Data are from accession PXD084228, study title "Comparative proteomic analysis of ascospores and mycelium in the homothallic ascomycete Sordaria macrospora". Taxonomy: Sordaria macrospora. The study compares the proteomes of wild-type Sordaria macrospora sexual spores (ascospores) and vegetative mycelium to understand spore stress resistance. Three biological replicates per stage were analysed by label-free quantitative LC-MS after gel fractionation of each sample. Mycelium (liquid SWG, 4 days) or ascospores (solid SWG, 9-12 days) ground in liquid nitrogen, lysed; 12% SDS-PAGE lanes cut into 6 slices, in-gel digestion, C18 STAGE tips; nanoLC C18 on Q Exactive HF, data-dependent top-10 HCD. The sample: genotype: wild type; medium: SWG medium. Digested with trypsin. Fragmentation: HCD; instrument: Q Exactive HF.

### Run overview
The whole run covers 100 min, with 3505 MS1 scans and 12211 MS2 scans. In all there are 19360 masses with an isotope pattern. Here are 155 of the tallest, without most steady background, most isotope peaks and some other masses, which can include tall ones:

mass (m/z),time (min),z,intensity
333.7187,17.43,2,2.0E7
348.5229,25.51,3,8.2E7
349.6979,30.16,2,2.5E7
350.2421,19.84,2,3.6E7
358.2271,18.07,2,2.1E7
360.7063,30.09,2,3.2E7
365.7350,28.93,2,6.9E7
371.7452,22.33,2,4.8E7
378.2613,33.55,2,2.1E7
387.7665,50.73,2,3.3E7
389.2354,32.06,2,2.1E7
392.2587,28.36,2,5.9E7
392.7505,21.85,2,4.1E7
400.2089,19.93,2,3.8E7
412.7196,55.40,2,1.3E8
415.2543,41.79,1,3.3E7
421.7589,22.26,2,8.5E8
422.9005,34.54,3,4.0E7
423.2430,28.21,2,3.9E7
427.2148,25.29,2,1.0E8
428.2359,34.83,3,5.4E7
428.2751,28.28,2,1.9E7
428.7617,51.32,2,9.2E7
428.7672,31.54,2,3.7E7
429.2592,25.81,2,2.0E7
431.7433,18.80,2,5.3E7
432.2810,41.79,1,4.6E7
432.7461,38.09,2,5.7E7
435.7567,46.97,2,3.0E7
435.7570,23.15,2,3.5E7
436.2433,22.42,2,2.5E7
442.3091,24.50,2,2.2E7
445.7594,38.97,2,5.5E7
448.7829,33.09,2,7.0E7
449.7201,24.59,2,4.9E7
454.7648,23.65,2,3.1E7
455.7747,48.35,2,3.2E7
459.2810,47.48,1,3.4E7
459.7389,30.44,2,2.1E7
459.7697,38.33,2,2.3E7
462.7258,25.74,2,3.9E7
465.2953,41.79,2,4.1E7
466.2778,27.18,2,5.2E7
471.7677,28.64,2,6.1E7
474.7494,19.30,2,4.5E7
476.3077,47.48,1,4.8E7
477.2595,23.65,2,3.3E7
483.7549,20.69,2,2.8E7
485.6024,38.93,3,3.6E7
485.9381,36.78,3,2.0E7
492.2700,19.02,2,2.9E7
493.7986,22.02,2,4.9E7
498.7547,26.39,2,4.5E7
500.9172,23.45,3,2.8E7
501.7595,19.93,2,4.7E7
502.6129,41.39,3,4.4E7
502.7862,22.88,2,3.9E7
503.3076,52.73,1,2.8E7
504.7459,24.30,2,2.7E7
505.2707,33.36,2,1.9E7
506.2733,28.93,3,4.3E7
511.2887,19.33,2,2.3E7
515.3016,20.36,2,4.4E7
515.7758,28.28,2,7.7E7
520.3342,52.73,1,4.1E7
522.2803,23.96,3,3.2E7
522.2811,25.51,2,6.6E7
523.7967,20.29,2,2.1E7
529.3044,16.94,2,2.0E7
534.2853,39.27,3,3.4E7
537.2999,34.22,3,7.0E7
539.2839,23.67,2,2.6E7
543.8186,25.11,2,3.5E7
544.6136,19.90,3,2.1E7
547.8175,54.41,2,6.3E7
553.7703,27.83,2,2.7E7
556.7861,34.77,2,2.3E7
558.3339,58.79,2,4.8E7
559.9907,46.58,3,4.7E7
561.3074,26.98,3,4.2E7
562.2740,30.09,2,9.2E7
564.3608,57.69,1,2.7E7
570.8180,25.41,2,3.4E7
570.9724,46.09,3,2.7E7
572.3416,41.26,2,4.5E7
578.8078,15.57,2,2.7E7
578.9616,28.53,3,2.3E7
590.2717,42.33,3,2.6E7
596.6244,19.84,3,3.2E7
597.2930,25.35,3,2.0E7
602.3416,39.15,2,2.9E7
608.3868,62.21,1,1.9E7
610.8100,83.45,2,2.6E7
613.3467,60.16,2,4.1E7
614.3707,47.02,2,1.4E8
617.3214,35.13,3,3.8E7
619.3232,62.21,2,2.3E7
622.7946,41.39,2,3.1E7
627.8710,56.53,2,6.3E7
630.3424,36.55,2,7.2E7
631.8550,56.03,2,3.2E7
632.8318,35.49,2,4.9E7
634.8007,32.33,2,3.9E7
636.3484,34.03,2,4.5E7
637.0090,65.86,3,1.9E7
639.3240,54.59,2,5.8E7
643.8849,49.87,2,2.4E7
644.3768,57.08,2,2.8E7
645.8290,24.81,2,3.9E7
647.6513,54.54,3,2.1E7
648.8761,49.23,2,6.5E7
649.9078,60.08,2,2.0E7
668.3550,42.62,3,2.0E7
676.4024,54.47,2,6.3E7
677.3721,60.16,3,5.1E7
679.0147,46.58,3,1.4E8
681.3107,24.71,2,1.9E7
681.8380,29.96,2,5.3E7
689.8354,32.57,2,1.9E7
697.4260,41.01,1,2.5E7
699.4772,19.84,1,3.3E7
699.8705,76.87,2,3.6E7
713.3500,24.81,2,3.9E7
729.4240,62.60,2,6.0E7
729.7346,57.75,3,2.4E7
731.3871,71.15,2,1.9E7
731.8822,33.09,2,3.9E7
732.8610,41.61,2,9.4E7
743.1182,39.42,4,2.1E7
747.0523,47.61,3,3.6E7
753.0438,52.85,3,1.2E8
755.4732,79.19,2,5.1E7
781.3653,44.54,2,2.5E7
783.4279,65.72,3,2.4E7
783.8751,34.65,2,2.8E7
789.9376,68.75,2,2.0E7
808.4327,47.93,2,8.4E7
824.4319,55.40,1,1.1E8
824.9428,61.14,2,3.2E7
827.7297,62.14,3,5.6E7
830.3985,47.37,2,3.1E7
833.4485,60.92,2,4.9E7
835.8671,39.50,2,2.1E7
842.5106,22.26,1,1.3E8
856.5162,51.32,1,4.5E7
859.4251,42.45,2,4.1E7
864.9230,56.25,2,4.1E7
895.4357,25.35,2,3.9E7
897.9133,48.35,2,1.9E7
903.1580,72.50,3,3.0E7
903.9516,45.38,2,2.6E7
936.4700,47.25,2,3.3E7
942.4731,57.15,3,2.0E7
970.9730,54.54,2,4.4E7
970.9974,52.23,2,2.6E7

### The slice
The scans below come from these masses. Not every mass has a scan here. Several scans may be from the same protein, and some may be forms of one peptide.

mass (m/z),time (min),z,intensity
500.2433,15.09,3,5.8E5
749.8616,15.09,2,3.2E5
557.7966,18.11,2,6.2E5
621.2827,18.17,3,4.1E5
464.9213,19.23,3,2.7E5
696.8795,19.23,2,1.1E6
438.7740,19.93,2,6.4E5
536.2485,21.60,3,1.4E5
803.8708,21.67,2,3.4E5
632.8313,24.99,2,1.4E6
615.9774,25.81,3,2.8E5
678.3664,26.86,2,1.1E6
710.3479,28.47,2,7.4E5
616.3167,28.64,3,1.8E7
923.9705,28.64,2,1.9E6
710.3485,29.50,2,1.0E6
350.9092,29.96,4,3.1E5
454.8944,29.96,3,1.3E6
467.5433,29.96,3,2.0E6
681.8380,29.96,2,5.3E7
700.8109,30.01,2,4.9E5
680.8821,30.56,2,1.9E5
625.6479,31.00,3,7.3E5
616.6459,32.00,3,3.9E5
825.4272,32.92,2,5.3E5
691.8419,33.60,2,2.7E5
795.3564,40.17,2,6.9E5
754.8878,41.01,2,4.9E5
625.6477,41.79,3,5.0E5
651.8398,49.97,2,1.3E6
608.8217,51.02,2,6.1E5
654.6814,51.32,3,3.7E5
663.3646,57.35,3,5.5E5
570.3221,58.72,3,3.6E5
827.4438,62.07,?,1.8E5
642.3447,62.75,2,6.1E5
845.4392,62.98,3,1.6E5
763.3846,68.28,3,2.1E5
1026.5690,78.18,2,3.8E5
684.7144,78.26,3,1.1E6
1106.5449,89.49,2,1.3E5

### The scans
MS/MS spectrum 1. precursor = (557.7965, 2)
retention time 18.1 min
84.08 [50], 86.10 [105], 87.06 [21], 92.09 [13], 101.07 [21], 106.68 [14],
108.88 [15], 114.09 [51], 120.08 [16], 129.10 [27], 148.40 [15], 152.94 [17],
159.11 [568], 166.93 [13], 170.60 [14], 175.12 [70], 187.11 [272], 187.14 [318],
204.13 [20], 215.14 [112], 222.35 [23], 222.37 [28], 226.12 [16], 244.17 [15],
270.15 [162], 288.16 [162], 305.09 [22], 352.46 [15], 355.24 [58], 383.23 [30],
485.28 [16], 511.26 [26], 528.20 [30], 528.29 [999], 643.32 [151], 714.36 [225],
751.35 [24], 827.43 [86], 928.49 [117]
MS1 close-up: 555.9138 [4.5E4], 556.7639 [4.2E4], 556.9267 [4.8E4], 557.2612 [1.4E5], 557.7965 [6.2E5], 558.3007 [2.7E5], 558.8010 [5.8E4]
Matches:
1) SVTLADPQQR [0.99]
Ions assigned: imm L/I (86.10); imm Q (101.07); a2 (159.11); y1 (175.12); b2 (187.11); int. TL-CO (187.14); int. TL (215.14); int. PQ (226.12); b3-H2O (270.15); b3 (288.16); b4-H2O (383.23); y4-NH3 (511.26); y4 (528.29); y5 (643.32); y6 (714.36); y7 (827.43); y8 (928.49)

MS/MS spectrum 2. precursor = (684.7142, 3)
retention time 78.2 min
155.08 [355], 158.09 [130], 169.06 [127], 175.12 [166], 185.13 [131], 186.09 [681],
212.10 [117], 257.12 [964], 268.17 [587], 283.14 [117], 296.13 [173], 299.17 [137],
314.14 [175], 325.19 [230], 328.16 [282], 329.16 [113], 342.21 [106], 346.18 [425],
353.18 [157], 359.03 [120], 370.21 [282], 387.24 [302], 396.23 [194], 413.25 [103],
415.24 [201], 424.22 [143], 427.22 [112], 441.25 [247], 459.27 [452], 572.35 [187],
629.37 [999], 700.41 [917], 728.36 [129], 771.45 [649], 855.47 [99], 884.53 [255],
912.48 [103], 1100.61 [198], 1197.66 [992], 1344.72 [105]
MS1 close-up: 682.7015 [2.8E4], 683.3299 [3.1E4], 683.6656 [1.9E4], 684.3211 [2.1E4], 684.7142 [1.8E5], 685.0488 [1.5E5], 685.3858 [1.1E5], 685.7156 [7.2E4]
Matches:
1) ANALAPGLFPSELAAGLIGNR [0.99]
Ions assigned: int. PG (155.08); a2 (158.09); b2-NH3 (169.06); y1 (175.12); int. AL (185.13); b2 (186.09); b3 (257.12); int. PGL (268.17); int. PSE-H2O (296.13); int. NAL (299.17); int. PSE (314.14); y3-NH3 (329.16); a4 (342.21); y3 (346.18); b4-NH3 (353.18); b4 (370.21); a5 (413.25); int. PGLF (415.24); b5-NH3 (424.22); int. PSEL (427.22); b5 (441.25); y4 (459.27); y5 (572.35); y6 (629.37); y7 (700.41); y8 (771.45); b9 (855.47); y9 (884.53); y11 (1100.61); y12 (1197.66); y13 (1344.72)

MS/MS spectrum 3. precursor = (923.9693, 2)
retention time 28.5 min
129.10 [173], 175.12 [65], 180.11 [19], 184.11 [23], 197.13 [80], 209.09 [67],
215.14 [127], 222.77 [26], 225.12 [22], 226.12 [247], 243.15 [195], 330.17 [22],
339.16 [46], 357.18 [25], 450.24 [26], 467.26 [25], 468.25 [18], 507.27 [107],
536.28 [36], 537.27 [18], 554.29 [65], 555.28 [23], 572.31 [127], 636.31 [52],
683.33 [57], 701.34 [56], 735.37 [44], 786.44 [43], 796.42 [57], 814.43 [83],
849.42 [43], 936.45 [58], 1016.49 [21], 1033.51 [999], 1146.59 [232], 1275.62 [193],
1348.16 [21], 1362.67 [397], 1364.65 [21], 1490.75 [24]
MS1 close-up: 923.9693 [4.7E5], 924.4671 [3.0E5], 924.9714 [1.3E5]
Matches:
1) EINKSELPSNVEGGAFR [0.99]
Ions assigned: y1 (175.12); a2 (215.14); b2-H2O (225.12); int. NK (243.15); int. SEL (330.17); b3-H2O (339.16); b3 (357.18); b4-H2O (467.26); b4-NH3 (468.25); y5 (507.27); b5-H2O (554.29); b5-NH3 (555.28); b5 (572.31); y6 (636.31); b6-H2O (683.33); b6 (701.34); y7 (735.37); a7 (786.44); b7-H2O (796.42); b7 (814.43); y8 (849.42); y9 (936.45); y10-NH3 (1016.49); y10 (1033.51); y11 (1146.59); y12 (1275.62); y13 (1362.67); y14 (1490.75)

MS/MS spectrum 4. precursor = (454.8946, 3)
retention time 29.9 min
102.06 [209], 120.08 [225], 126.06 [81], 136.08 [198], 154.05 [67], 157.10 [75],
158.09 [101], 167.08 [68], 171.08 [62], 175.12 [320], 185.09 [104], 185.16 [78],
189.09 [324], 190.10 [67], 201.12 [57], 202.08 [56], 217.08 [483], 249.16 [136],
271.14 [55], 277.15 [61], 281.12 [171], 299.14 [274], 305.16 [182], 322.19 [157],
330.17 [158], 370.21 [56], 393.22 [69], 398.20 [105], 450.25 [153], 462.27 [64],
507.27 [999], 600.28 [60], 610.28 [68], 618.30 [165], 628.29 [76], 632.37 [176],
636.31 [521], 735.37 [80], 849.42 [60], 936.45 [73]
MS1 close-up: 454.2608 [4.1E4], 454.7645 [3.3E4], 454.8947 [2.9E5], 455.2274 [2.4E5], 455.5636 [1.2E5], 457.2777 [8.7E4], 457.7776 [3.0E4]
Relative to scan 3, this peptide measures about 484.26 Da lighter. The peaks in common include scan 3's y1, y5, y6, y7, y8 and y9. Moved by the same mass: that scan's b6 to 217.08 (b2 here), b7 to 330.17 (b3 here).
Matches:
1) SELPSNVEGGAFR [0.99]
Ions assigned: imm E (102.06); imm F (120.08); int. PS-CO (157.10); y1-NH3 (158.09); int. PS-H2O (167.08); y1 (175.12); int. PS (185.09); a2 (189.09); int. SN (202.08); b2 (217.08); int. PSN-H2O (281.12); int. PSN (299.14); y2-NH3 (305.16); y2 (322.19); b3 (330.17); y3 (393.22); int. PSNV (398.20); y4 (450.25); y5 (507.27); b6-H2O (610.28); y6-H2O (618.30); b6 (628.29); y6 (636.31); y7 (735.37); y8 (849.42); y9 (936.45)

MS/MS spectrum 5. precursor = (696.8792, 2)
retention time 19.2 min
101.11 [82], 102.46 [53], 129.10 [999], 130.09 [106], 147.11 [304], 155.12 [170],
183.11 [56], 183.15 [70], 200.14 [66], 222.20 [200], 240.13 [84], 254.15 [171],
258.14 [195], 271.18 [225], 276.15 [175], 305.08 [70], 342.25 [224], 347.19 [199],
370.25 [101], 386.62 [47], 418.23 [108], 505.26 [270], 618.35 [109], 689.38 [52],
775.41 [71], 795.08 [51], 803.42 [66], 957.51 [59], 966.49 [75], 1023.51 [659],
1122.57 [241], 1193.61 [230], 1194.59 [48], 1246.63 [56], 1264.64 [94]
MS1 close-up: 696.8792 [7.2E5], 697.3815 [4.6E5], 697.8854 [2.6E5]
Matches:
1) KAAVGYNALSAAEK [0.99]
Ions assigned: a1 (101.11); y1-H2O (129.10); y1-NH3 (130.09); y1 (147.11); b2-NH3 (183.11); b2 (200.14); b3-NH3 (254.15); y2-H2O (258.14); b3 (271.18); y2 (276.15); a4 (342.25); y3 (347.19); b4 (370.25); y4 (418.23); y5 (505.26); y6 (618.35); y7 (689.38); b8 (775.41); y8 (803.42); b10-H2O (957.51); y9 (966.49); y10 (1023.51); y11 (1122.57); y12 (1193.61); b13 (1246.63); y13 (1264.64)

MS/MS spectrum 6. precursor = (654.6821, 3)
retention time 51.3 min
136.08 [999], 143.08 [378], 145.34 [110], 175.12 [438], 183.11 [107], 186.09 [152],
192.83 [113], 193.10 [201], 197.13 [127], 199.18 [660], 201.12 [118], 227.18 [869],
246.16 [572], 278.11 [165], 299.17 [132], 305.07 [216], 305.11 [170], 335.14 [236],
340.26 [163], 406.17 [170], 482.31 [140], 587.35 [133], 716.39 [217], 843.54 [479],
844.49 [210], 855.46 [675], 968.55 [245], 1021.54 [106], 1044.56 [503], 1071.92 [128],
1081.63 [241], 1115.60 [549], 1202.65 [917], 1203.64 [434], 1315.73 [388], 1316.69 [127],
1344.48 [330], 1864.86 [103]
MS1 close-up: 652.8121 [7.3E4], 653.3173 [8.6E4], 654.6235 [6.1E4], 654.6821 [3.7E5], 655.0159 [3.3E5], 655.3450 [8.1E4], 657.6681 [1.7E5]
Matches:
1) AAVGYNALSAAEKEVLEAR [0.99]
Ions assigned: imm Y (136.08); b2 (143.08); y1 (175.12); int. LS-H2O (183.11); int. NA (186.09); int. LS (201.12); y2 (246.16); int. YN (278.11); b4 (299.17); int. GYN (335.14); int. GYNA (406.17); y5 (587.35); y6 (716.39); y7 (844.49); y9 (1044.56); y10 (1115.60); y11 (1202.65); y12 (1315.73)

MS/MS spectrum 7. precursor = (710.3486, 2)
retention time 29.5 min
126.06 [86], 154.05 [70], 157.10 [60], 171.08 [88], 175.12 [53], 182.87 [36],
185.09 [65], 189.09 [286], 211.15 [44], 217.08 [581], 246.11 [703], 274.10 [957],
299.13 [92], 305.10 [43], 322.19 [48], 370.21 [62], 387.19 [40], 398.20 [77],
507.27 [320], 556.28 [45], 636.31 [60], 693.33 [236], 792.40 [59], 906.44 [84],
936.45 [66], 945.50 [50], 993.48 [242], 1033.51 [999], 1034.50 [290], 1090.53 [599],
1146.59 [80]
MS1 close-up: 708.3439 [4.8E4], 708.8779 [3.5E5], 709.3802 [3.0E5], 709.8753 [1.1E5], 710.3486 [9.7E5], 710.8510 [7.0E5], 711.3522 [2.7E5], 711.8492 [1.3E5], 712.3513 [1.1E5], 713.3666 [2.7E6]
Against scan 4, the neutral mass is about 57.02 Da heavier. The peaks in common include that scan's b2, y1, y2 and y5. Moved by the same mass: that scan's y6 to 693.33, y7 to 792.40, y8 to 906.44, y9 to 993.48.
Matches:
1) SELPSNVE(+57.02)GGAFR [0.75]
2) other [0.25]
Ions assigned: y1 (175.12); a2 (189.09); b2 (217.08); int. PSN (299.13); y2 (322.19); int. PSNV (398.20); y5 (507.27); y6 (693.33); y7 (792.40); y8 (906.44); y9 (993.48); y10 (1090.53)

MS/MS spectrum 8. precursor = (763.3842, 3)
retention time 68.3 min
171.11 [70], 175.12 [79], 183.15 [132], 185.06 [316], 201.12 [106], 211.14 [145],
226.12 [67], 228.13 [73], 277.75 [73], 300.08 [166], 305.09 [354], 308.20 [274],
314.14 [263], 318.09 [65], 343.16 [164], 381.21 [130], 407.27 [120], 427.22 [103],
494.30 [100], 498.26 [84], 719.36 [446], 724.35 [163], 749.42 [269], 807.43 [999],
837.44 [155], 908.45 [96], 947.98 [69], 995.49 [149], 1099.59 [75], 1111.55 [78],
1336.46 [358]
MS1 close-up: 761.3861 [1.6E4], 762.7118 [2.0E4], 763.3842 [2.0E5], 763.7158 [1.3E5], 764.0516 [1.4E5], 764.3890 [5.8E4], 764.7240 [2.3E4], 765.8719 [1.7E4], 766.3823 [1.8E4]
Matches:
1) DSDPPLVLGGDLNSTPTDLAYK [0.90]
Ions assigned: int. LG (171.11); int. PL-CO (183.15); b2-H2O (185.06); int. PL (211.14); int. LN (228.13); b3-H2O (300.08); int. PPL (308.20); int. PTD (314.14); b3 (318.09); int. DLN (343.16); y3 (381.21); int. PPLV (407.27); int. PTDL (427.22); y4 (494.30); y9 2+ (498.26); b7 (724.35); y7 (807.43); b8 (837.44); y9 (995.49)

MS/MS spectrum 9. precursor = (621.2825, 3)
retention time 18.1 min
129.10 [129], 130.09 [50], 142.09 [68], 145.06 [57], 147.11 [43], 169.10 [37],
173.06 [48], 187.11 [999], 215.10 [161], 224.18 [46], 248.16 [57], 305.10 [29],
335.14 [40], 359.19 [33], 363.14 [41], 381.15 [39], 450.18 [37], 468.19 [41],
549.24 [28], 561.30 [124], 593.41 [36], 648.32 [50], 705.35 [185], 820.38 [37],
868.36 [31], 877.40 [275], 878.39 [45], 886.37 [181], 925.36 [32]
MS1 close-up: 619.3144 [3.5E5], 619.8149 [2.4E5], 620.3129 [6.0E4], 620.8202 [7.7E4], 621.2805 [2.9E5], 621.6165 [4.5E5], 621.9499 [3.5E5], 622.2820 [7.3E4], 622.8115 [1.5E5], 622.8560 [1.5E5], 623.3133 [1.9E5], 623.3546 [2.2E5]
Matches:
1) DVEGGHSFGVGDGSGQQTK [0.99]
Ions assigned: y1-H2O (129.10); y1-NH3 (130.09); int. GS (145.06); y1 (147.11); int. GD (173.06); a2 (187.11); b2 (215.10); y2 (248.16); y3-NH3 (359.19); int. EGGH (381.15); y5 (561.30); y6 (648.32); y7 (705.35); y8 (820.38); b9-H2O (868.36); y9 (877.40); b9 (886.37)

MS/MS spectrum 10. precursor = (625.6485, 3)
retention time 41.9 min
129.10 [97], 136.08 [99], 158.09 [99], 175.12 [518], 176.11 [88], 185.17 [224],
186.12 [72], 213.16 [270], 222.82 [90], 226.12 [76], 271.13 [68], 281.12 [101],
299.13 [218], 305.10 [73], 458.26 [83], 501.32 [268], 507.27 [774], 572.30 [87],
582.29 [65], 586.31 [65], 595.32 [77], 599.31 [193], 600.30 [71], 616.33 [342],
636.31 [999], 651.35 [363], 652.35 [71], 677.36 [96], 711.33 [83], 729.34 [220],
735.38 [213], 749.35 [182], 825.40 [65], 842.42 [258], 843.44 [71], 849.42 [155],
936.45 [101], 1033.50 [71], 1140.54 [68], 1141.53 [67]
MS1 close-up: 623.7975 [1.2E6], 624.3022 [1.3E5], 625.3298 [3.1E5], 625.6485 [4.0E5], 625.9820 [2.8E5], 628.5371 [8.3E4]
Against scan 3, this peptide measures about 28.00 Da heavier. Recurring here: scan 3's y1, y5, y6, y7, y8, y9 and y10. Shifted by that mass: that scan's b5 to 600.30, b6 to 729.34, b7 to 842.42.
Matches:
1) (+27.99)-EINKSELPSNVEGGAFR [0.85]
2) other [0.15]
Ions assigned: y1-NH3 (158.09); y1 (175.12); b2 (271.13); int. PSN-H2O (281.12); int. PSN (299.13); int. KSEL (458.26); y5 (507.27); a5 (572.30); b5-H2O (582.29); b5 (600.30); y6 (636.31); b6-H2O (711.33); b6 (729.34); y7 (735.38); b7-NH3 (825.40); b7 (842.42); y8 (849.42); y9 (936.45); y10 (1033.50); b10 (1140.54)

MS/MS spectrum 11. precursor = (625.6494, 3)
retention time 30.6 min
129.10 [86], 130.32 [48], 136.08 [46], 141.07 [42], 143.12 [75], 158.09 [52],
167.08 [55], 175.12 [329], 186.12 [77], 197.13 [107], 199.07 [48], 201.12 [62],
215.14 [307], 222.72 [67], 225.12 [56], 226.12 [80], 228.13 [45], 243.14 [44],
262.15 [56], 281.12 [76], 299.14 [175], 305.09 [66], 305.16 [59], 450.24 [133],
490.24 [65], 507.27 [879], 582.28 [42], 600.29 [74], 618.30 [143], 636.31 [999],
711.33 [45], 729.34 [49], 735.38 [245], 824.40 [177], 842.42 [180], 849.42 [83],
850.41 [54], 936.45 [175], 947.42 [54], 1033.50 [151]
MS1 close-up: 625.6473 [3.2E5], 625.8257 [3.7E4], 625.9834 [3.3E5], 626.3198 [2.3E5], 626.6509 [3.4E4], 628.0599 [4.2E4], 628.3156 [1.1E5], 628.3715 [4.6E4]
The same precursor as scan 10, but 11 min earlier. A modification may sit on another residue here, which would move the fragments between the two sites. The peaks in common include that scan's b7, y1, y5, y6, y7, y8, y9 and y10.
Matches:
1) EINKS(+27.99)ELPSNVEGGAFR [0.50]
2) (+27.99)-EINKSELPSNVEGGAFR [0.35]
3) other [0.15]
Ions assigned for the leading candidate: y1-NH3 (158.09); y1 (175.12); a2 (215.14); b2-H2O (225.12); int. IN (228.13); b4 2+ (243.14); int. PSN-H2O (281.12); int. PSN (299.14); y2-NH3 (305.16); y4 (450.24); y5-NH3 (490.24); y5 (507.27); b5-H2O (582.28); b5 (600.29); y6-H2O (618.30); y6 (636.31); b6-H2O (711.33); b6 (729.34); y7 (735.38); b7-H2O (824.40); b7 (842.42); y8 (849.42); y9 (936.45); y10 (1033.50)

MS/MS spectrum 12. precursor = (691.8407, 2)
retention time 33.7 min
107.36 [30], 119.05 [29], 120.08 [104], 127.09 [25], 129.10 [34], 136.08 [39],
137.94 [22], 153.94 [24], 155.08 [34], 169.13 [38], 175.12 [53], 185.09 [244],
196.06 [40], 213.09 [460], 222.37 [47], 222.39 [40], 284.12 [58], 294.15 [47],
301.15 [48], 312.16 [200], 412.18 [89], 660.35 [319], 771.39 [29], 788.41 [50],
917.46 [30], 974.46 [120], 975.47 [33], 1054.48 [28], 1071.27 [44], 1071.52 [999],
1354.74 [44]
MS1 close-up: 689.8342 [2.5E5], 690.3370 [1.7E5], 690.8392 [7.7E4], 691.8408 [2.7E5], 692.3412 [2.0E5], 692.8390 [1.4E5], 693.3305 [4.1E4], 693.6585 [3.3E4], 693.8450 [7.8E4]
Matches:
1) DPVPGEQPWTTR [0.99]
Ions assigned: int. PG-CO (127.09); int. PG (155.08); y1 (175.12); a2 (185.09); b2 (213.09); int. PGE (284.12); b3-H2O (294.15); b3 (312.16); int. PGEQ (412.18); y5 (660.35); y6 (788.41); y7 (917.46); y9 (1071.52)

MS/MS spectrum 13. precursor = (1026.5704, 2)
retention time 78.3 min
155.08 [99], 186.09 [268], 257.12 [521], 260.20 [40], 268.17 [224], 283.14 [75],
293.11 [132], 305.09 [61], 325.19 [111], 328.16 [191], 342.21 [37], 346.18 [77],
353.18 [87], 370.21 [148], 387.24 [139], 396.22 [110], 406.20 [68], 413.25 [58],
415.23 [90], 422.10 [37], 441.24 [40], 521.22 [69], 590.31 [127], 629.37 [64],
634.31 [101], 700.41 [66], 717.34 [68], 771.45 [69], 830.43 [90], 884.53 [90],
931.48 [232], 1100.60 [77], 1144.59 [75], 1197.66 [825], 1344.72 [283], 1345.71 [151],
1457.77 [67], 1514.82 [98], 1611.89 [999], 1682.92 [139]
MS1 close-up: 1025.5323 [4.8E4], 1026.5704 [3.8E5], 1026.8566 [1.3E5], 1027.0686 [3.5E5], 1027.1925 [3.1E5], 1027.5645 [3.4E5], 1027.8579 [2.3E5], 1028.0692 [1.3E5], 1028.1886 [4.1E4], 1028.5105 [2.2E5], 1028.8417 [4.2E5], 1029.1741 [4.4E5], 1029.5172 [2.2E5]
The same neutral mass as scan 2, at another charge and at about the same time. The peaks in common include scan 2's y3, y6, y7, y8, y9, y11, y12 and y13.
Matches:
1) ANALAPGLFPSELAAGLIGNR [0.99]
Ions assigned: int. PG (155.08); b2 (186.09); b3 (257.12); int. PGL (268.17); a4 (342.21); y3 (346.18); b4-NH3 (353.18); b4 (370.21); a5 (413.25); int. PGLF (415.23); b5 (441.24); y6 (629.37); y7 (700.41); y8 (771.45); y9 (884.53); y11 (1100.60); y12 (1197.66); y13 (1344.72); y15 (1514.82); y16 (1611.89); y17 (1682.92)

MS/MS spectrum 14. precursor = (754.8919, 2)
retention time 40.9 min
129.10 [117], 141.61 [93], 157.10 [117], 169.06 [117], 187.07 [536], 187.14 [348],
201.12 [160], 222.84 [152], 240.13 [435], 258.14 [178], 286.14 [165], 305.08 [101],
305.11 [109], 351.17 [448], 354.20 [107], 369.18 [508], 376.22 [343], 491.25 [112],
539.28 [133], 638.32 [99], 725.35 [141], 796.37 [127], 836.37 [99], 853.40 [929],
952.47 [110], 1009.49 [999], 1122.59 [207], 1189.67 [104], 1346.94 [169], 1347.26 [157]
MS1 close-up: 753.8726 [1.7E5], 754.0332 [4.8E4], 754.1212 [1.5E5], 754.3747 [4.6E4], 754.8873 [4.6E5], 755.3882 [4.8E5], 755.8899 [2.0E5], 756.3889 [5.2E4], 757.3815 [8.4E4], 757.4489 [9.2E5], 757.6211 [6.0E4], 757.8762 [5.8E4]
Matches:
1) EGVTLGVGASFDTQK [0.90]
Ions assigned: y1-H2O (129.10); int. GV (157.10); b2-H2O (169.06); b2 (187.07); int. VT (201.12); a3 (258.14); b3 (286.14); b4-H2O (369.18); y3 (376.22); y4 (491.25); b6-H2O (539.28); y5 (638.32); y6 (725.35); y7 (796.37); y8-NH3 (836.37); y8 (853.40); y9 (952.47); y10 (1009.49); y11 (1122.59)

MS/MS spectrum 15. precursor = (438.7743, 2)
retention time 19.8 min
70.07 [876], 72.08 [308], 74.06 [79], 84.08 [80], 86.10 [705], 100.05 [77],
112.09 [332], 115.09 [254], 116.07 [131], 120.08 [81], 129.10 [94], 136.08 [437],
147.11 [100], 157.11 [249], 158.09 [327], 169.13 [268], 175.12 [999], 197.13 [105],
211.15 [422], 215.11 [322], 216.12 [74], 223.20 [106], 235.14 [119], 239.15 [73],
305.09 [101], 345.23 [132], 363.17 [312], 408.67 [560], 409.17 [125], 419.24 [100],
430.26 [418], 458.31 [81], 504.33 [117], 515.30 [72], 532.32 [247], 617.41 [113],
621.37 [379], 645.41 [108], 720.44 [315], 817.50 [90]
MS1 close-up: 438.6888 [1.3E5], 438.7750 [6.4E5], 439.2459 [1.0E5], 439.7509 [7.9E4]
Matches:
1) RVYILGR [0.99]
Ions assigned: imm V (72.08); imm L/I (86.10); imm R-NH3 (112.09); imm Y (136.08); y1-H2O (157.11); y1-NH3 (158.09); y1 (175.12); y2-NH3 (215.11); b2-NH3 (239.15); y3 (345.23); b3 (419.24); prec-NH3 2+ (430.26); y4 (458.31); a4 (504.33); b4-NH3 (515.30); b4 (532.32); a5 (617.41); y5 (621.37); b5 (645.41); y6 (720.44)

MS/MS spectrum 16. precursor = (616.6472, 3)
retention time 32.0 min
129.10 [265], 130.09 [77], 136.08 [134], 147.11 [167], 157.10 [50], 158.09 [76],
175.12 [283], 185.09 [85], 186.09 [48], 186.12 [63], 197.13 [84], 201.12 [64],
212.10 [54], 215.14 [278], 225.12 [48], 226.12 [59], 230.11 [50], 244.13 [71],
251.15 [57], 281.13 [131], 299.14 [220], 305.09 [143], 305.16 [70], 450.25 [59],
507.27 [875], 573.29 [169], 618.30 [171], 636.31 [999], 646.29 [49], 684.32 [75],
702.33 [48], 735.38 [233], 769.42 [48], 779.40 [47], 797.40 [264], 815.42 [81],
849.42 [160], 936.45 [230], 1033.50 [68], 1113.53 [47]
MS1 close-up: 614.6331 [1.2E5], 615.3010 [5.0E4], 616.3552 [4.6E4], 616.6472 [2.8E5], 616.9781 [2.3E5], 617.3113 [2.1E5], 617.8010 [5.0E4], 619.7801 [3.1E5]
Against scan 3, this peptide measures about 1.00 Da heavier. Recurring here: that scan's y1, y5, y6, y7, y8, y9 and y10. Shifted by that mass: that scan's b5 to 573.29, b6 to 702.33, b7 to 815.42.
Matches:
1) EIN(+0.98)KSELPSNVEGGAFR [0.95]
Ions assigned: int. PS-CO (157.10); y1-NH3 (158.09); y1 (175.12); int. PS (185.09); int. GGA (186.09); a2 (215.14); b2-H2O (225.12); int. N(+0.98)K (244.13); int. PSN-H2O (281.13); int. PSN (299.14); y2-NH3 (305.16); y4 (450.25); y5 (507.27); b5 (573.29); y6-H2O (618.30); y6 (636.31); b6-H2O (684.32); b6 (702.33); y7 (735.38); b7-H2O (797.40); b7 (815.42); y8 (849.42); y9 (936.45); y10 (1033.50); b10 (1113.53)

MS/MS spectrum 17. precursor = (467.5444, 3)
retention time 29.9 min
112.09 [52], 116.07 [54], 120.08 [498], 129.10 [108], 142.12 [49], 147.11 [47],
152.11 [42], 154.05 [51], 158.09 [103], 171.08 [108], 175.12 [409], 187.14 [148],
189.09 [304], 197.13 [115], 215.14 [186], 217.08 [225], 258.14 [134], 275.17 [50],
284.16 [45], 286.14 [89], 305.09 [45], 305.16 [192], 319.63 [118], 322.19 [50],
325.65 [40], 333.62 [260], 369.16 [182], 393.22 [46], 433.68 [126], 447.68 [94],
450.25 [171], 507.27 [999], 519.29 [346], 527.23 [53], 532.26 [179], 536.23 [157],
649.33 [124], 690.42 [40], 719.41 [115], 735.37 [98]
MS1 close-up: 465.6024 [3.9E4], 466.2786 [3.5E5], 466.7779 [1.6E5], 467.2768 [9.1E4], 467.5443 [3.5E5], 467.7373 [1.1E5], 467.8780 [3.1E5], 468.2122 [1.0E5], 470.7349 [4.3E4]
Relative to scan 4, the neutral mass is about 37.95 Da heavier. Recurring here: that scan's b2, y1, y2, y3, y4 and y5.
Matches:
1) SELPSNVEGGAFR with a calcium ion in place of two protons (+37.947 Da); the site is not settled [0.90]
Ions assigned: imm R-NH3 (112.09); imm F (120.08); y1-NH3 (158.09); y1 (175.12); a2 (189.09); b2 (217.08); y2-NH3 (305.16); y2 (322.19); y3 (393.22); y4 (450.25); y5 (507.27); y10-H2O 2+ (527.23); y10 2+ (536.23)

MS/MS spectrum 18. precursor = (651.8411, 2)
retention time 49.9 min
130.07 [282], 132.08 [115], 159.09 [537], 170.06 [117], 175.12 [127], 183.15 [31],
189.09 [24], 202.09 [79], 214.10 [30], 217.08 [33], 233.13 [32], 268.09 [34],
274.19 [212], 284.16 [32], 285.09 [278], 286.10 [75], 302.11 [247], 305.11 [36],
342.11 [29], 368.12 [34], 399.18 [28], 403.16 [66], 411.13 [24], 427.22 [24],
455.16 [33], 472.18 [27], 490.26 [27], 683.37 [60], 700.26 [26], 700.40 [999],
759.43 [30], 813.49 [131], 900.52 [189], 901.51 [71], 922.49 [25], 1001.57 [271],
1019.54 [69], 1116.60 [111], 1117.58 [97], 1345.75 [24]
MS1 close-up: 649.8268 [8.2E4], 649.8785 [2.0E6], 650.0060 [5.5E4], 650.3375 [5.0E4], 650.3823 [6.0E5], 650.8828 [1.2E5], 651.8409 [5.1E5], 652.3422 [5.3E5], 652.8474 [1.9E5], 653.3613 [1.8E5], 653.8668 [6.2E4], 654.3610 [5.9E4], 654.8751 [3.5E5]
Matches:
1) WDTSLPLSEVR [0.99]
Ions assigned: imm W (159.09); y1 (175.12); int. TS (189.09); int. DT (217.08); y2 (274.19); b2 (302.11); b3 (403.16); int. PLSE (427.22); b4-H2O (472.18); y4 (490.26); y6-NH3 (683.37); y6 (700.40); y7 (813.49); y8 (900.52); y9 (1001.57); y10 (1116.60)

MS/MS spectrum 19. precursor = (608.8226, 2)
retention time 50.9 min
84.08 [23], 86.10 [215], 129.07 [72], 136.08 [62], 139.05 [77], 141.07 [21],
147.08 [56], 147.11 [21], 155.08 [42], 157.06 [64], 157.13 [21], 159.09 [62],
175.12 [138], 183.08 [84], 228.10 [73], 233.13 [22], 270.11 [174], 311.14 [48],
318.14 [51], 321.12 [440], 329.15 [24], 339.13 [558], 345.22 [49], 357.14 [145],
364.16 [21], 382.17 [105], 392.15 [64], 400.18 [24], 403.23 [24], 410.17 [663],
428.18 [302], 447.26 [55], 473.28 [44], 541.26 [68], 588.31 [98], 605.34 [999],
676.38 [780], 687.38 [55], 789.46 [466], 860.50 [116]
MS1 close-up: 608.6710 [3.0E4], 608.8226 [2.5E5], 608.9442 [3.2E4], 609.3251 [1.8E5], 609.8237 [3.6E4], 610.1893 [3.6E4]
Matches:
1) (-17.03)-QASSALAPYGIR [0.99]
Ions assigned: imm L/I (86.10); imm Y (136.08); a2 (155.08); y1 (175.12); b2 (183.08); b3 (270.11); int. PYG (318.14); a4 (329.15); b4-H2O (339.13); y3 (345.22); b4 (357.14); a5 (400.18); b5-H2O (410.17); b5 (428.18); b6 (541.26); y5-NH3 (588.31); y5 (605.34); y6 (676.38); y7 (789.46); y8 (860.50)

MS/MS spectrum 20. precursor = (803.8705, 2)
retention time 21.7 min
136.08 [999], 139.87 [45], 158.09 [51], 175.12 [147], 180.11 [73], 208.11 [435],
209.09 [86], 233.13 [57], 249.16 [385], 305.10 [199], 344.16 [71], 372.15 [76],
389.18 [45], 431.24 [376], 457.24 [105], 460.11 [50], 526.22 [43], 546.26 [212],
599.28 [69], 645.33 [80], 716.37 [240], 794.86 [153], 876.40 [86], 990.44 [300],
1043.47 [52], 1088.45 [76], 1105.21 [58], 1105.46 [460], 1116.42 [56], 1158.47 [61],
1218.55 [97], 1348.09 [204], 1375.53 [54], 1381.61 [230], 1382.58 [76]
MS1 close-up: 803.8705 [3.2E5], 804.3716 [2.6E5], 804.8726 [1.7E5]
Matches:
1) QPYIDNC(+57.02)AVDQQR [0.99]
Ions assigned: imm Y (136.08); y1-NH3 (158.09); y1 (175.12); b2-H2O (208.11); b2-NH3 (209.09); b3-NH3 (372.15); b3 (389.18); y3 (431.24); y4 (546.26); b5-H2O (599.28); y5 (645.33); y6 (716.37); prec-H2O 2+ (794.86); y7 (876.40); y8 (990.44); y9-NH3 (1088.45); y9 (1105.46); y10 (1218.55); y11 (1381.61)

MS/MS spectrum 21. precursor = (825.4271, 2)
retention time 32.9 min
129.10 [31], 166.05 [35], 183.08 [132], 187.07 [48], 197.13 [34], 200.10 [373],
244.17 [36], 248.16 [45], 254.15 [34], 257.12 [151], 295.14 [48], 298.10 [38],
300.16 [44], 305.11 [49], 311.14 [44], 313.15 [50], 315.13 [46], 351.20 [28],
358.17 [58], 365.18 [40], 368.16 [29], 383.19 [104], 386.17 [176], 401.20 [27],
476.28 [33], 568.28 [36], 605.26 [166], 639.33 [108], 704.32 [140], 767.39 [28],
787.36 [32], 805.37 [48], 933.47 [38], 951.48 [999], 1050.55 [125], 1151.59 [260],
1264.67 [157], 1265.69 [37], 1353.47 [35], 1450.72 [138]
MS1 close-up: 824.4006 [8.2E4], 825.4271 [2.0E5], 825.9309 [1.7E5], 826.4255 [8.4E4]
Matches:
1) AQGEITVPSQYEVTK [0.99]
Ions assigned: y1-H2O (129.10); b2-NH3 (183.08); int. GE (187.07); int. VP (197.13); b2 (200.10); y2 (248.16); b3 (257.12); int. PSQ-H2O (295.14); int. GEI (300.16); int. PSQ (313.15); int. QGE (315.13); a4 (358.17); b4-H2O (368.16); b4 (386.17); int. GEIT (401.20); y4 (476.28); int. PSQYE (605.26); y5 (639.33); int. PSQYEV (704.32); y6 (767.39); y8-H2O (933.47); y8 (951.48); y9 (1050.55); y10 (1151.59); y11 (1264.67); y13 (1450.72)

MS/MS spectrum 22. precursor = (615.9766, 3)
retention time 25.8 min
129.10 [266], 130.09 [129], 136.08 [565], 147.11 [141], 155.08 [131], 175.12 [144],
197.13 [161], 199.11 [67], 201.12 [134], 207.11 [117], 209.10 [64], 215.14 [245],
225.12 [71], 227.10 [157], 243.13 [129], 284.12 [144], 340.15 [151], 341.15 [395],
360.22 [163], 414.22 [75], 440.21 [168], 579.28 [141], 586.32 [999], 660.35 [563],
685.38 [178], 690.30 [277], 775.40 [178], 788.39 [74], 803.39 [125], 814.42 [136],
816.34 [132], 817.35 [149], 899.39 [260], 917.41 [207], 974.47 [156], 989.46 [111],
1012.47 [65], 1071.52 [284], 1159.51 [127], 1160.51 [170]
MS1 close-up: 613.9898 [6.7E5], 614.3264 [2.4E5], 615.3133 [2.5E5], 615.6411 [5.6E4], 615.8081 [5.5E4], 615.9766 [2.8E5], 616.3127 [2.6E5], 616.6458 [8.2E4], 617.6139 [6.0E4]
Against scan 12, this peptide measures about 463.24 Da heavier. The peaks in common include scan 12's y1, y5 and y9. Shifted by that mass: scan 12's b3 to 775.40 (b7 here).
Matches:
1) YATKDPVPGEQPWTTR [0.90]
Ions assigned: imm Y (136.08); y1 (175.12); a2 (207.11); int. PGE (284.12); b5 (579.28); y5 (660.35); b7 (775.40); y8 (974.47); y9 (1071.52)

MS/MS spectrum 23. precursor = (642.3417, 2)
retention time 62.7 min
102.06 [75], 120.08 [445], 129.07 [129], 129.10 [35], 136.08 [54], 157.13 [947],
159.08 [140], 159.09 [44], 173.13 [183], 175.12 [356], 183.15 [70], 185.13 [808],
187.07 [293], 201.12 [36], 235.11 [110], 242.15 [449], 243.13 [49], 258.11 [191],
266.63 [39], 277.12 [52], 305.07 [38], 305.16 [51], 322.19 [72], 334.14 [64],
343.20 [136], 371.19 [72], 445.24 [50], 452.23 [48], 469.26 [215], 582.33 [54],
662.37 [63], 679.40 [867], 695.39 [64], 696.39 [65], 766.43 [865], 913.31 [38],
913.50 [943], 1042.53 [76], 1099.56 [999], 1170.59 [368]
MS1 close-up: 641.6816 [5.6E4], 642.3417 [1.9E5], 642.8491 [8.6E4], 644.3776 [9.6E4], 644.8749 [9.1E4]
Matches:
1) LAGEFSPIFFR [0.99]
Ions assigned: imm E (102.06); imm F (120.08); int. AG (129.07); a2 (157.13); int. GE-CO (159.08); y1 (175.12); b2 (185.13); int. GE (187.07); int. FS (235.11); b3 (242.15); int. AGE (258.11); int. EF (277.12); y2-NH3 (305.16); y2 (322.19); int. GEF (334.14); a4 (343.20); b4 (371.19); int. FSPI (445.24); y3-NH3 (452.23); y3 (469.26); y5-NH3 (662.37); y5 (679.40); y6 (766.43); y7 (913.50); y9 (1099.56); y10 (1170.59)

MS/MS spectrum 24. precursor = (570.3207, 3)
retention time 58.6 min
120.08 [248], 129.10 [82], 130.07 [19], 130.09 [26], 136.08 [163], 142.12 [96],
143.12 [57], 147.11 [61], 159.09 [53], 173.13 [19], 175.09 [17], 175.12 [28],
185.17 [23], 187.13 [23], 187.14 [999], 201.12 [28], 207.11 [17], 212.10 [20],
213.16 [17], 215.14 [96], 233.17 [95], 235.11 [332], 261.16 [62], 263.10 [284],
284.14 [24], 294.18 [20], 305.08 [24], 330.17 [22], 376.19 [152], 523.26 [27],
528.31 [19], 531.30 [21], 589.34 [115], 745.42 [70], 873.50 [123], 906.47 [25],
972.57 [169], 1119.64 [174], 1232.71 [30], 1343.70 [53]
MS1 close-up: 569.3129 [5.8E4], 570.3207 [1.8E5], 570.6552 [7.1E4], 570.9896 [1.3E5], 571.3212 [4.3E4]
Matches:
1) TIDFLFVQRPPTFK [0.99]
Ions assigned: imm F (120.08); y1-H2O (129.10); y1-NH3 (130.09); y1 (147.11); a2 (187.14); b2 (215.14); int. FL-CO (233.17); int. DF-CO (235.11); int. FL (261.16); int. DF (263.10); y2 (294.18); b3 (330.17); int. IDF (376.19); int. DFLF (523.26); y5 (589.34); y6 (745.42); y7 (873.50); y8 (972.57); y9 (1119.64); y10 (1232.71)

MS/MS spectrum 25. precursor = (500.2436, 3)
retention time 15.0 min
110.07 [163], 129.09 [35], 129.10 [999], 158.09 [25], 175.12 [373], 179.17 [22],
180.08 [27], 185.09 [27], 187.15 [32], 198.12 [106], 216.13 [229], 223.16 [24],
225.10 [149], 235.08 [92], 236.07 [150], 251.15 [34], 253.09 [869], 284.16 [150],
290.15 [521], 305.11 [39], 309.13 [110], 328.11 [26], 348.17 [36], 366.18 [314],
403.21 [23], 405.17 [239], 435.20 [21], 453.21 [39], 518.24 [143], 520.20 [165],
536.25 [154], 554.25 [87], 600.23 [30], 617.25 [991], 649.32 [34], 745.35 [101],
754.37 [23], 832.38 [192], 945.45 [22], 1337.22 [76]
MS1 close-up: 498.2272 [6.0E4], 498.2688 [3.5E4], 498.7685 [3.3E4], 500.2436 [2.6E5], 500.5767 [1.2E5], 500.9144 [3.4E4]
Matches:
1) DHLSTISKPDDDR [0.99]
Ions assigned: imm H (110.07); y1-NH3 (158.09); y1 (175.12); int. SK-H2O (198.12); int. SK (216.13); int. HL-CO (223.16); a2 (225.10); b2-H2O (235.08); int. HL (251.15); b2 (253.09); y2 (290.15); y5 2+ (309.13); int. PDD (328.11); b3-H2O (348.17); b3 (366.18); y3 (405.17); b4-H2O (435.20); b4 (453.21); y4 (520.20); b5-H2O (536.25); b5 (554.25); y5-NH3 (600.23); y5 (617.25); b6-H2O (649.32); y6 (745.35); b7 (754.37); y7 (832.38)

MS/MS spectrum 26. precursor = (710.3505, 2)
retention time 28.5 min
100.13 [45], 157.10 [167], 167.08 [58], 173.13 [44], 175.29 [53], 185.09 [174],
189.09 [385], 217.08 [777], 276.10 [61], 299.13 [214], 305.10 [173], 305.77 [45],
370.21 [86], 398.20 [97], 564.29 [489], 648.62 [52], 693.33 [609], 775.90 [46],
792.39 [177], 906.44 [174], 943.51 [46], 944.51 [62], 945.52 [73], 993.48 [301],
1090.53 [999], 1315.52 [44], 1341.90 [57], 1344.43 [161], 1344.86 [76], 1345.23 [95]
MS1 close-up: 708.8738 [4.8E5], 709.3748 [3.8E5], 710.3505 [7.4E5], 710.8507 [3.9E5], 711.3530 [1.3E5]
Matches: none found

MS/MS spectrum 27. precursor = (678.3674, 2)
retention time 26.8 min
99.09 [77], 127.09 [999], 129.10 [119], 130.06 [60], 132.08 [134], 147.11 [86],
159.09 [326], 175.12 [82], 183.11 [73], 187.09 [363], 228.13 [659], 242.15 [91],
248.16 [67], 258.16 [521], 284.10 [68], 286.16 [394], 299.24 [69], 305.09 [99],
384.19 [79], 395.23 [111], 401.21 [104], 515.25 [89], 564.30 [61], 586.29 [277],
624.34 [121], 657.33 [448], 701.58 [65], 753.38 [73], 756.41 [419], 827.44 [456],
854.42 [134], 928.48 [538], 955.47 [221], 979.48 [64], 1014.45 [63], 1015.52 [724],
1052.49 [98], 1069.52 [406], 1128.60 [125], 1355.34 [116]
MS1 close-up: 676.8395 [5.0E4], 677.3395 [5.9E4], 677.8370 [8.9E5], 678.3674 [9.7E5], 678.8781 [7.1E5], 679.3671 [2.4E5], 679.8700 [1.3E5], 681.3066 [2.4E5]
Matches:
1) AGVLSTAVAANPER [0.99]
Ions assigned: y1 (175.12); b3 (228.13); int. AVA (242.15); y3-NH3 (384.19); y3 (401.21); y4 (515.25); y5 (586.29); y6 (657.33); y7 (756.41); y8 (827.44); y9 (928.48); y10 (1015.52); y11 (1128.60)
Probable co-eluting peptide: VWNTTETQFTK, 2+, precursor 677.83. Ions: y1 (147.11); y2 (248.16); b2 (286.16); y3 (395.23); y5 (624.34); y6 (753.38); y8 (955.47); y9 (1069.52)

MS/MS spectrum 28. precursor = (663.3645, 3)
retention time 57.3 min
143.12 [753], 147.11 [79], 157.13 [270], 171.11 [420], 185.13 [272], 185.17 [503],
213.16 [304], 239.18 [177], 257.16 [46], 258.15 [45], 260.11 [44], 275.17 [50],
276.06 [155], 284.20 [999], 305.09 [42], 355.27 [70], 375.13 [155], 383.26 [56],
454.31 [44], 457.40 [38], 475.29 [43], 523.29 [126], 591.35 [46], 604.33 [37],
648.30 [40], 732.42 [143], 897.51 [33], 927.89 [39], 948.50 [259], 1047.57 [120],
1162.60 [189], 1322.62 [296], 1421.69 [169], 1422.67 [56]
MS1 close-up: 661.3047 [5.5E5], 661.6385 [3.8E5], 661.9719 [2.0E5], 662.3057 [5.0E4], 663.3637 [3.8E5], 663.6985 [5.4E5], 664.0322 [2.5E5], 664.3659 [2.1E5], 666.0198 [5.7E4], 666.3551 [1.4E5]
Matches:
1) GIIVAIVC(+57.02)DVTDKESLQK [0.99]
Ions assigned: a2 (143.12); y1 (147.11); int. AI-CO (157.13); b2 (171.11); int. AI (185.13); int. IV-CO (185.17); int. IV (213.16); y2-H2O (257.16); y2-NH3 (258.15); int. VC(+57.02) (260.11); y2 (275.17); int. C(+57.02)D (276.06); b3 (284.20); int. VC(+57.02)D (375.13); b4 (383.26); b5 (454.31); y4 (475.29); y5 (604.33); y6 (732.42); y8 (948.50); y9 (1047.57); y10 (1162.60); y11 (1322.62); y12 (1421.69)

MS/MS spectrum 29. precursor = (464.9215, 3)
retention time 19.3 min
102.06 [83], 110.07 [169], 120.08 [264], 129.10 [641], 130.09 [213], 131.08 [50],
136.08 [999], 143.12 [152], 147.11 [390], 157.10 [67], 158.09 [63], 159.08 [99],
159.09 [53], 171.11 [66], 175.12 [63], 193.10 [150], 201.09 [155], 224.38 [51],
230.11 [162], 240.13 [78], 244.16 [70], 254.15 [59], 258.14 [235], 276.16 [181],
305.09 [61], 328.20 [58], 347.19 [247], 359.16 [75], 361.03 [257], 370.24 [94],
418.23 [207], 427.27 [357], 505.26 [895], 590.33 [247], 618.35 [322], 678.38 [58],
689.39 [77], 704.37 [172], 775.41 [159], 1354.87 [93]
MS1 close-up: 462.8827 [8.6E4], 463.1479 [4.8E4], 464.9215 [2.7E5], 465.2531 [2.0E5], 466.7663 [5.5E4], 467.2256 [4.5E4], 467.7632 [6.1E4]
Same neutral mass as scan 5, in a different charge state and at about the same time. Recurring here: that scan's b8, y1, y2, y3, y4, y5, y6 and y7.
Matches:
1) KAAVGYNALSAAEK [0.99]
Ions assigned: imm E (102.06); y1-H2O (129.10); y1-NH3 (130.09); int. SA-CO (131.08); imm Y (136.08); int. AV-CO (143.12); y1 (147.11); int. VG (157.10); int. SA (159.08); int. AV (171.11); int. AE (201.09); int. SAA (230.11); b3-NH3 (254.15); y2-H2O (258.14); y2 (276.16); y3 (347.19); int. SAAE (359.16); b4 (370.24); y4 (418.23); b5 (427.27); y5 (505.26); b6 (590.33); y6 (618.35); y7 (689.39); b7 (704.37); b8 (775.41)

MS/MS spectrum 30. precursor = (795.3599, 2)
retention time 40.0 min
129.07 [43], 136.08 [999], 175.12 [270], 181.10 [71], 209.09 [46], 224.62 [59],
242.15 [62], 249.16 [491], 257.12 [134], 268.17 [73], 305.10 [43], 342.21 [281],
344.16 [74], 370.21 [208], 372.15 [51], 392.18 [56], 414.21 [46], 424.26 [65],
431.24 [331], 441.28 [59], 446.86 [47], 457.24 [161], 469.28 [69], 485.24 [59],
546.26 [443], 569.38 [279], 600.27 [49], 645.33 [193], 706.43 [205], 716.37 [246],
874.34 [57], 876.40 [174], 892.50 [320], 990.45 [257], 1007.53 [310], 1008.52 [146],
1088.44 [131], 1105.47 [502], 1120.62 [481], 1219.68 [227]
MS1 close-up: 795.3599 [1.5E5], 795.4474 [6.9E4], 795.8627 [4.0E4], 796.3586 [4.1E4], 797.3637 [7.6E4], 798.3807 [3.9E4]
Relative to scan 20, the neutral mass is about 17.02 Da lighter. Recurring here: scan 20's y1, y3, y4, y5, y6, y7, y8 and y9. Shifted by that mass: that scan's b3 to 372.15.
Matches:
1) (-17.03)-QPYIDNC(+57.02)AVDQQR [0.99]
Ions assigned: imm Y (136.08); y1 (175.12); a2 (181.10); b2 (209.09); int. QQ (257.12); a3 (344.16); b3 (372.15); int. YID (392.18); y3-NH3 (414.21); y3 (431.24); a4 (457.24); b4 (485.24); y4 (546.26); b5 (600.27); y5 (645.33); y6 (716.37); b7 (874.34); y7 (876.40); y8 (990.45); y9-NH3 (1088.44); y9 (1105.47)

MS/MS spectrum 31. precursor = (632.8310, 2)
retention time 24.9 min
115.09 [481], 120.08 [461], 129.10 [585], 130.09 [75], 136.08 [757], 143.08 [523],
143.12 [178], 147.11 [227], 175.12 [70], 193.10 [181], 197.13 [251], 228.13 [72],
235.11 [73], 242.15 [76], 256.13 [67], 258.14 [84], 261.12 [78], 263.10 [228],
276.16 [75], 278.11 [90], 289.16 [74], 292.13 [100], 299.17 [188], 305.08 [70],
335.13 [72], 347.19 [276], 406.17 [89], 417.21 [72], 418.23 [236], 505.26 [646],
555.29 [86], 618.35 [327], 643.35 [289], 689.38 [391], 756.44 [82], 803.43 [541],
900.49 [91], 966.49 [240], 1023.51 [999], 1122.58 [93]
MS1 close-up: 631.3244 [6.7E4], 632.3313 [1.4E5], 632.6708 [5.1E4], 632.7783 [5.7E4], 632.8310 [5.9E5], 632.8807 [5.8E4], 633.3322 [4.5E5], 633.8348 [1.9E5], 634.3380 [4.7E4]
Compared with scan 29, the neutral mass is about 128.10 Da lighter. Shared peaks include scan 29's y1, y2, y3, y4, y5, y6 and y7. Moved by the same mass: scan 29's b4 to 242.15 (b3 here), b5 to 299.17 (b4 here).
Matches:
1) AAVGYNALSAAEK [0.99]
Ions assigned: a2 (115.09); y1-H2O (129.10); y1-NH3 (130.09); imm Y (136.08); b2 (143.08); y1 (147.11); int. AVG (228.13); b3 (242.15); y2-H2O (258.14); y2 (276.16); int. YN (278.11); b4 (299.17); int. GYN (335.13); y3 (347.19); int. GYNA (406.17); y4 (418.23); y5 (505.26); y6 (618.35); y7 (689.38); y8 (803.43); y9 (966.49); y10 (1023.51); y11 (1122.58)

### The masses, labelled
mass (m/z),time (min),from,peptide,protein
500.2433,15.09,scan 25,DHLSTISKPDDDR,HMG box domain-containing protein (A0A8S9A3V6)
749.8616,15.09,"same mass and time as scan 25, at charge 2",DHLSTISKPDDDR,HMG box domain-containing protein (A0A8S9A3V6)
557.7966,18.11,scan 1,SVTLADPQQR,Uncharacterized protein (A0A8S8ZEP7)
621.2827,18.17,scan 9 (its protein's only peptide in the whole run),DVEGGHSFGVGDGSGQQTK,Uncharacterized protein (A0A8S8ZNK7) (rests on one peptide)
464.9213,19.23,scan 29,KAAVGYNALSAAEK,HMG box domain-containing protein (A0A8S9A3V6)
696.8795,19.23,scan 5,KAAVGYNALSAAEK,HMG box domain-containing protein (A0A8S9A3V6)
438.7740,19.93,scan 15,RVYILGR,Uncharacterized protein (A0A8S8ZFY6)
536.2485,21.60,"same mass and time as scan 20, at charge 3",QPYIDNC(+57.02)AVDQQR,HMG box domain-containing protein (A0A8S9A3V6)
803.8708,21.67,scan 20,QPYIDNC(+57.02)AVDQQR,HMG box domain-containing protein (A0A8S9A3V6)
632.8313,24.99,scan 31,AAVGYNALSAAEK,HMG box domain-containing protein (A0A8S9A3V6)
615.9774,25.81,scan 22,YATKDPVPGEQPWTTR,Endonuclease/exonuclease/phosphatase domain-containing protein (A0A8S8ZST3)
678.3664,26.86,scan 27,AGVLSTAVAANPER,Uncharacterized protein (A0A8S8ZFY6)
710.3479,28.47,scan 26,unknown,-
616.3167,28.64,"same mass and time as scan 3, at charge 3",EINKSELPSNVEGGAFR,60S ribosomal protein L13 (A0A8S8ZXY5)
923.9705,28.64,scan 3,EINKSELPSNVEGGAFR,60S ribosomal protein L13 (A0A8S8ZXY5)
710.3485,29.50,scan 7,SELPSNVE(+57.02)GGAFR (uncertain),"60S ribosomal protein L13 (A0A8S8ZXY5), if the peptide is right"
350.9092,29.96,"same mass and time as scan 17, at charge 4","SELPSNVEGGAFR plus a calcium ion in place of two protons (+37.947 Da), site not determined",60S ribosomal protein L13 (A0A8S8ZXY5)
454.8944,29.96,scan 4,SELPSNVEGGAFR,60S ribosomal protein L13 (A0A8S8ZXY5)
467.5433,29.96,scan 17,"SELPSNVEGGAFR, carrying a calcium ion in place of two protons (+37.947 Da) at an undetermined site",60S ribosomal protein L13 (A0A8S8ZXY5)
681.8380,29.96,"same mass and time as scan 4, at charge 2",SELPSNVEGGAFR,60S ribosomal protein L13 (A0A8S8ZXY5)
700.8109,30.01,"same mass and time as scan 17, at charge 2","SELPSNVEGGAFR, carrying a calcium ion in place of two protons (+37.947 Da) at an undetermined site",60S ribosomal protein L13 (A0A8S8ZXY5)
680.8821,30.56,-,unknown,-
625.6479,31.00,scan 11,EINKS(+27.99)ELPSNVEGGAFR (site uncertain),60S ribosomal protein L13 (A0A8S8ZXY5)
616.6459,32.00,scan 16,EIN(+0.98)KSELPSNVEGGAFR,60S ribosomal protein L13 (A0A8S8ZXY5)
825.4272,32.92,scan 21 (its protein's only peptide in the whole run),AQGEITVPSQYEVTK,Large ribosomal subunit protein uL23m (A0A8S8ZQH1) (rests on one peptide)
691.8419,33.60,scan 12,DPVPGEQPWTTR,Endonuclease/exonuclease/phosphatase domain-containing protein (A0A8S8ZST3)
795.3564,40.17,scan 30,(-17.03)-QPYIDNC(+57.02)AVDQQR,HMG box domain-containing protein (A0A8S9A3V6)
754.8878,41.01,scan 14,EGVTLGVGASFDTQK,Mitochondrial outer membrane protein porin (A0A8S8ZFN7)
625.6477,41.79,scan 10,(+27.99)-EINKSELPSNVEGGAFR,60S ribosomal protein L13 (A0A8S8ZXY5)
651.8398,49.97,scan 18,WDTSLPLSEVR,Uncharacterized protein (A0A8S8ZFY6)
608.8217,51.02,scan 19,(-17.03)-QASSALAPYGIR,Uncharacterized protein (A0A8S8ZFY6)
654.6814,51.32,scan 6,AAVGYNALSAAEKEVLEAR,HMG box domain-containing protein (A0A8S9A3V6)
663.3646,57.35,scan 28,GIIVAIVC(+57.02)DVTDKESLQK,Uncharacterized protein (A0A8S8ZFY6)
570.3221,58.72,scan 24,TIDFLFVQRPPTFK,Endonuclease/exonuclease/phosphatase domain-containing protein (A0A8S8ZST3)
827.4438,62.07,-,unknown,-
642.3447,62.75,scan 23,LAGEFSPIFFR,Endonuclease/exonuclease/phosphatase domain-containing protein (A0A8S8ZST3)
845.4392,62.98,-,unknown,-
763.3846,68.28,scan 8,DSDPPLVLGGDLNSTPTDLAYK,Endonuclease/exonuclease/phosphatase domain-containing protein (A0A8S8ZST3)
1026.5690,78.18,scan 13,ANALAPGLFPSELAAGLIGNR,Uncharacterized protein (A0A8S8ZFY6)
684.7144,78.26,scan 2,ANALAPGLFPSELAAGLIGNR,Uncharacterized protein (A0A8S8ZFY6)
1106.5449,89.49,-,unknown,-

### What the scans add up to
- Scans 2, 13, 15, 18, 19, 27 and 28: 6 peptides of Uncharacterized protein (SMACR_09397, A0A8S8ZFY6). These scans cover residues 47-53, 55-86, 114-124 and 220-252 of its 310 residues.
- Scans 3, 4, 10, 11, 16 and 17: 2 peptides of 60S ribosomal protein L13 (SMACR_12601, A0A8S8ZXY5). These scans cover residues 167-183 of its 214 residues. Scan 7 may belong here too.
- Scans 5, 6, 20, 25, 29, 30 and 31: 5 peptides of HMG box domain-containing protein (SMACR_04352, A0A8S9A3V6). These scans cover residues 164-176, 185-204 and 302-314 of its 328 residues.
- Scans 8, 12, 22, 23 and 24: 5 peptides of Endonuclease/exonuclease/phosphatase domain-containing protein (SMACR_02546, A0A8S8ZST3). These scans cover residues 25-40, 93-103, 185-206 and 247-260 of its 289 residues.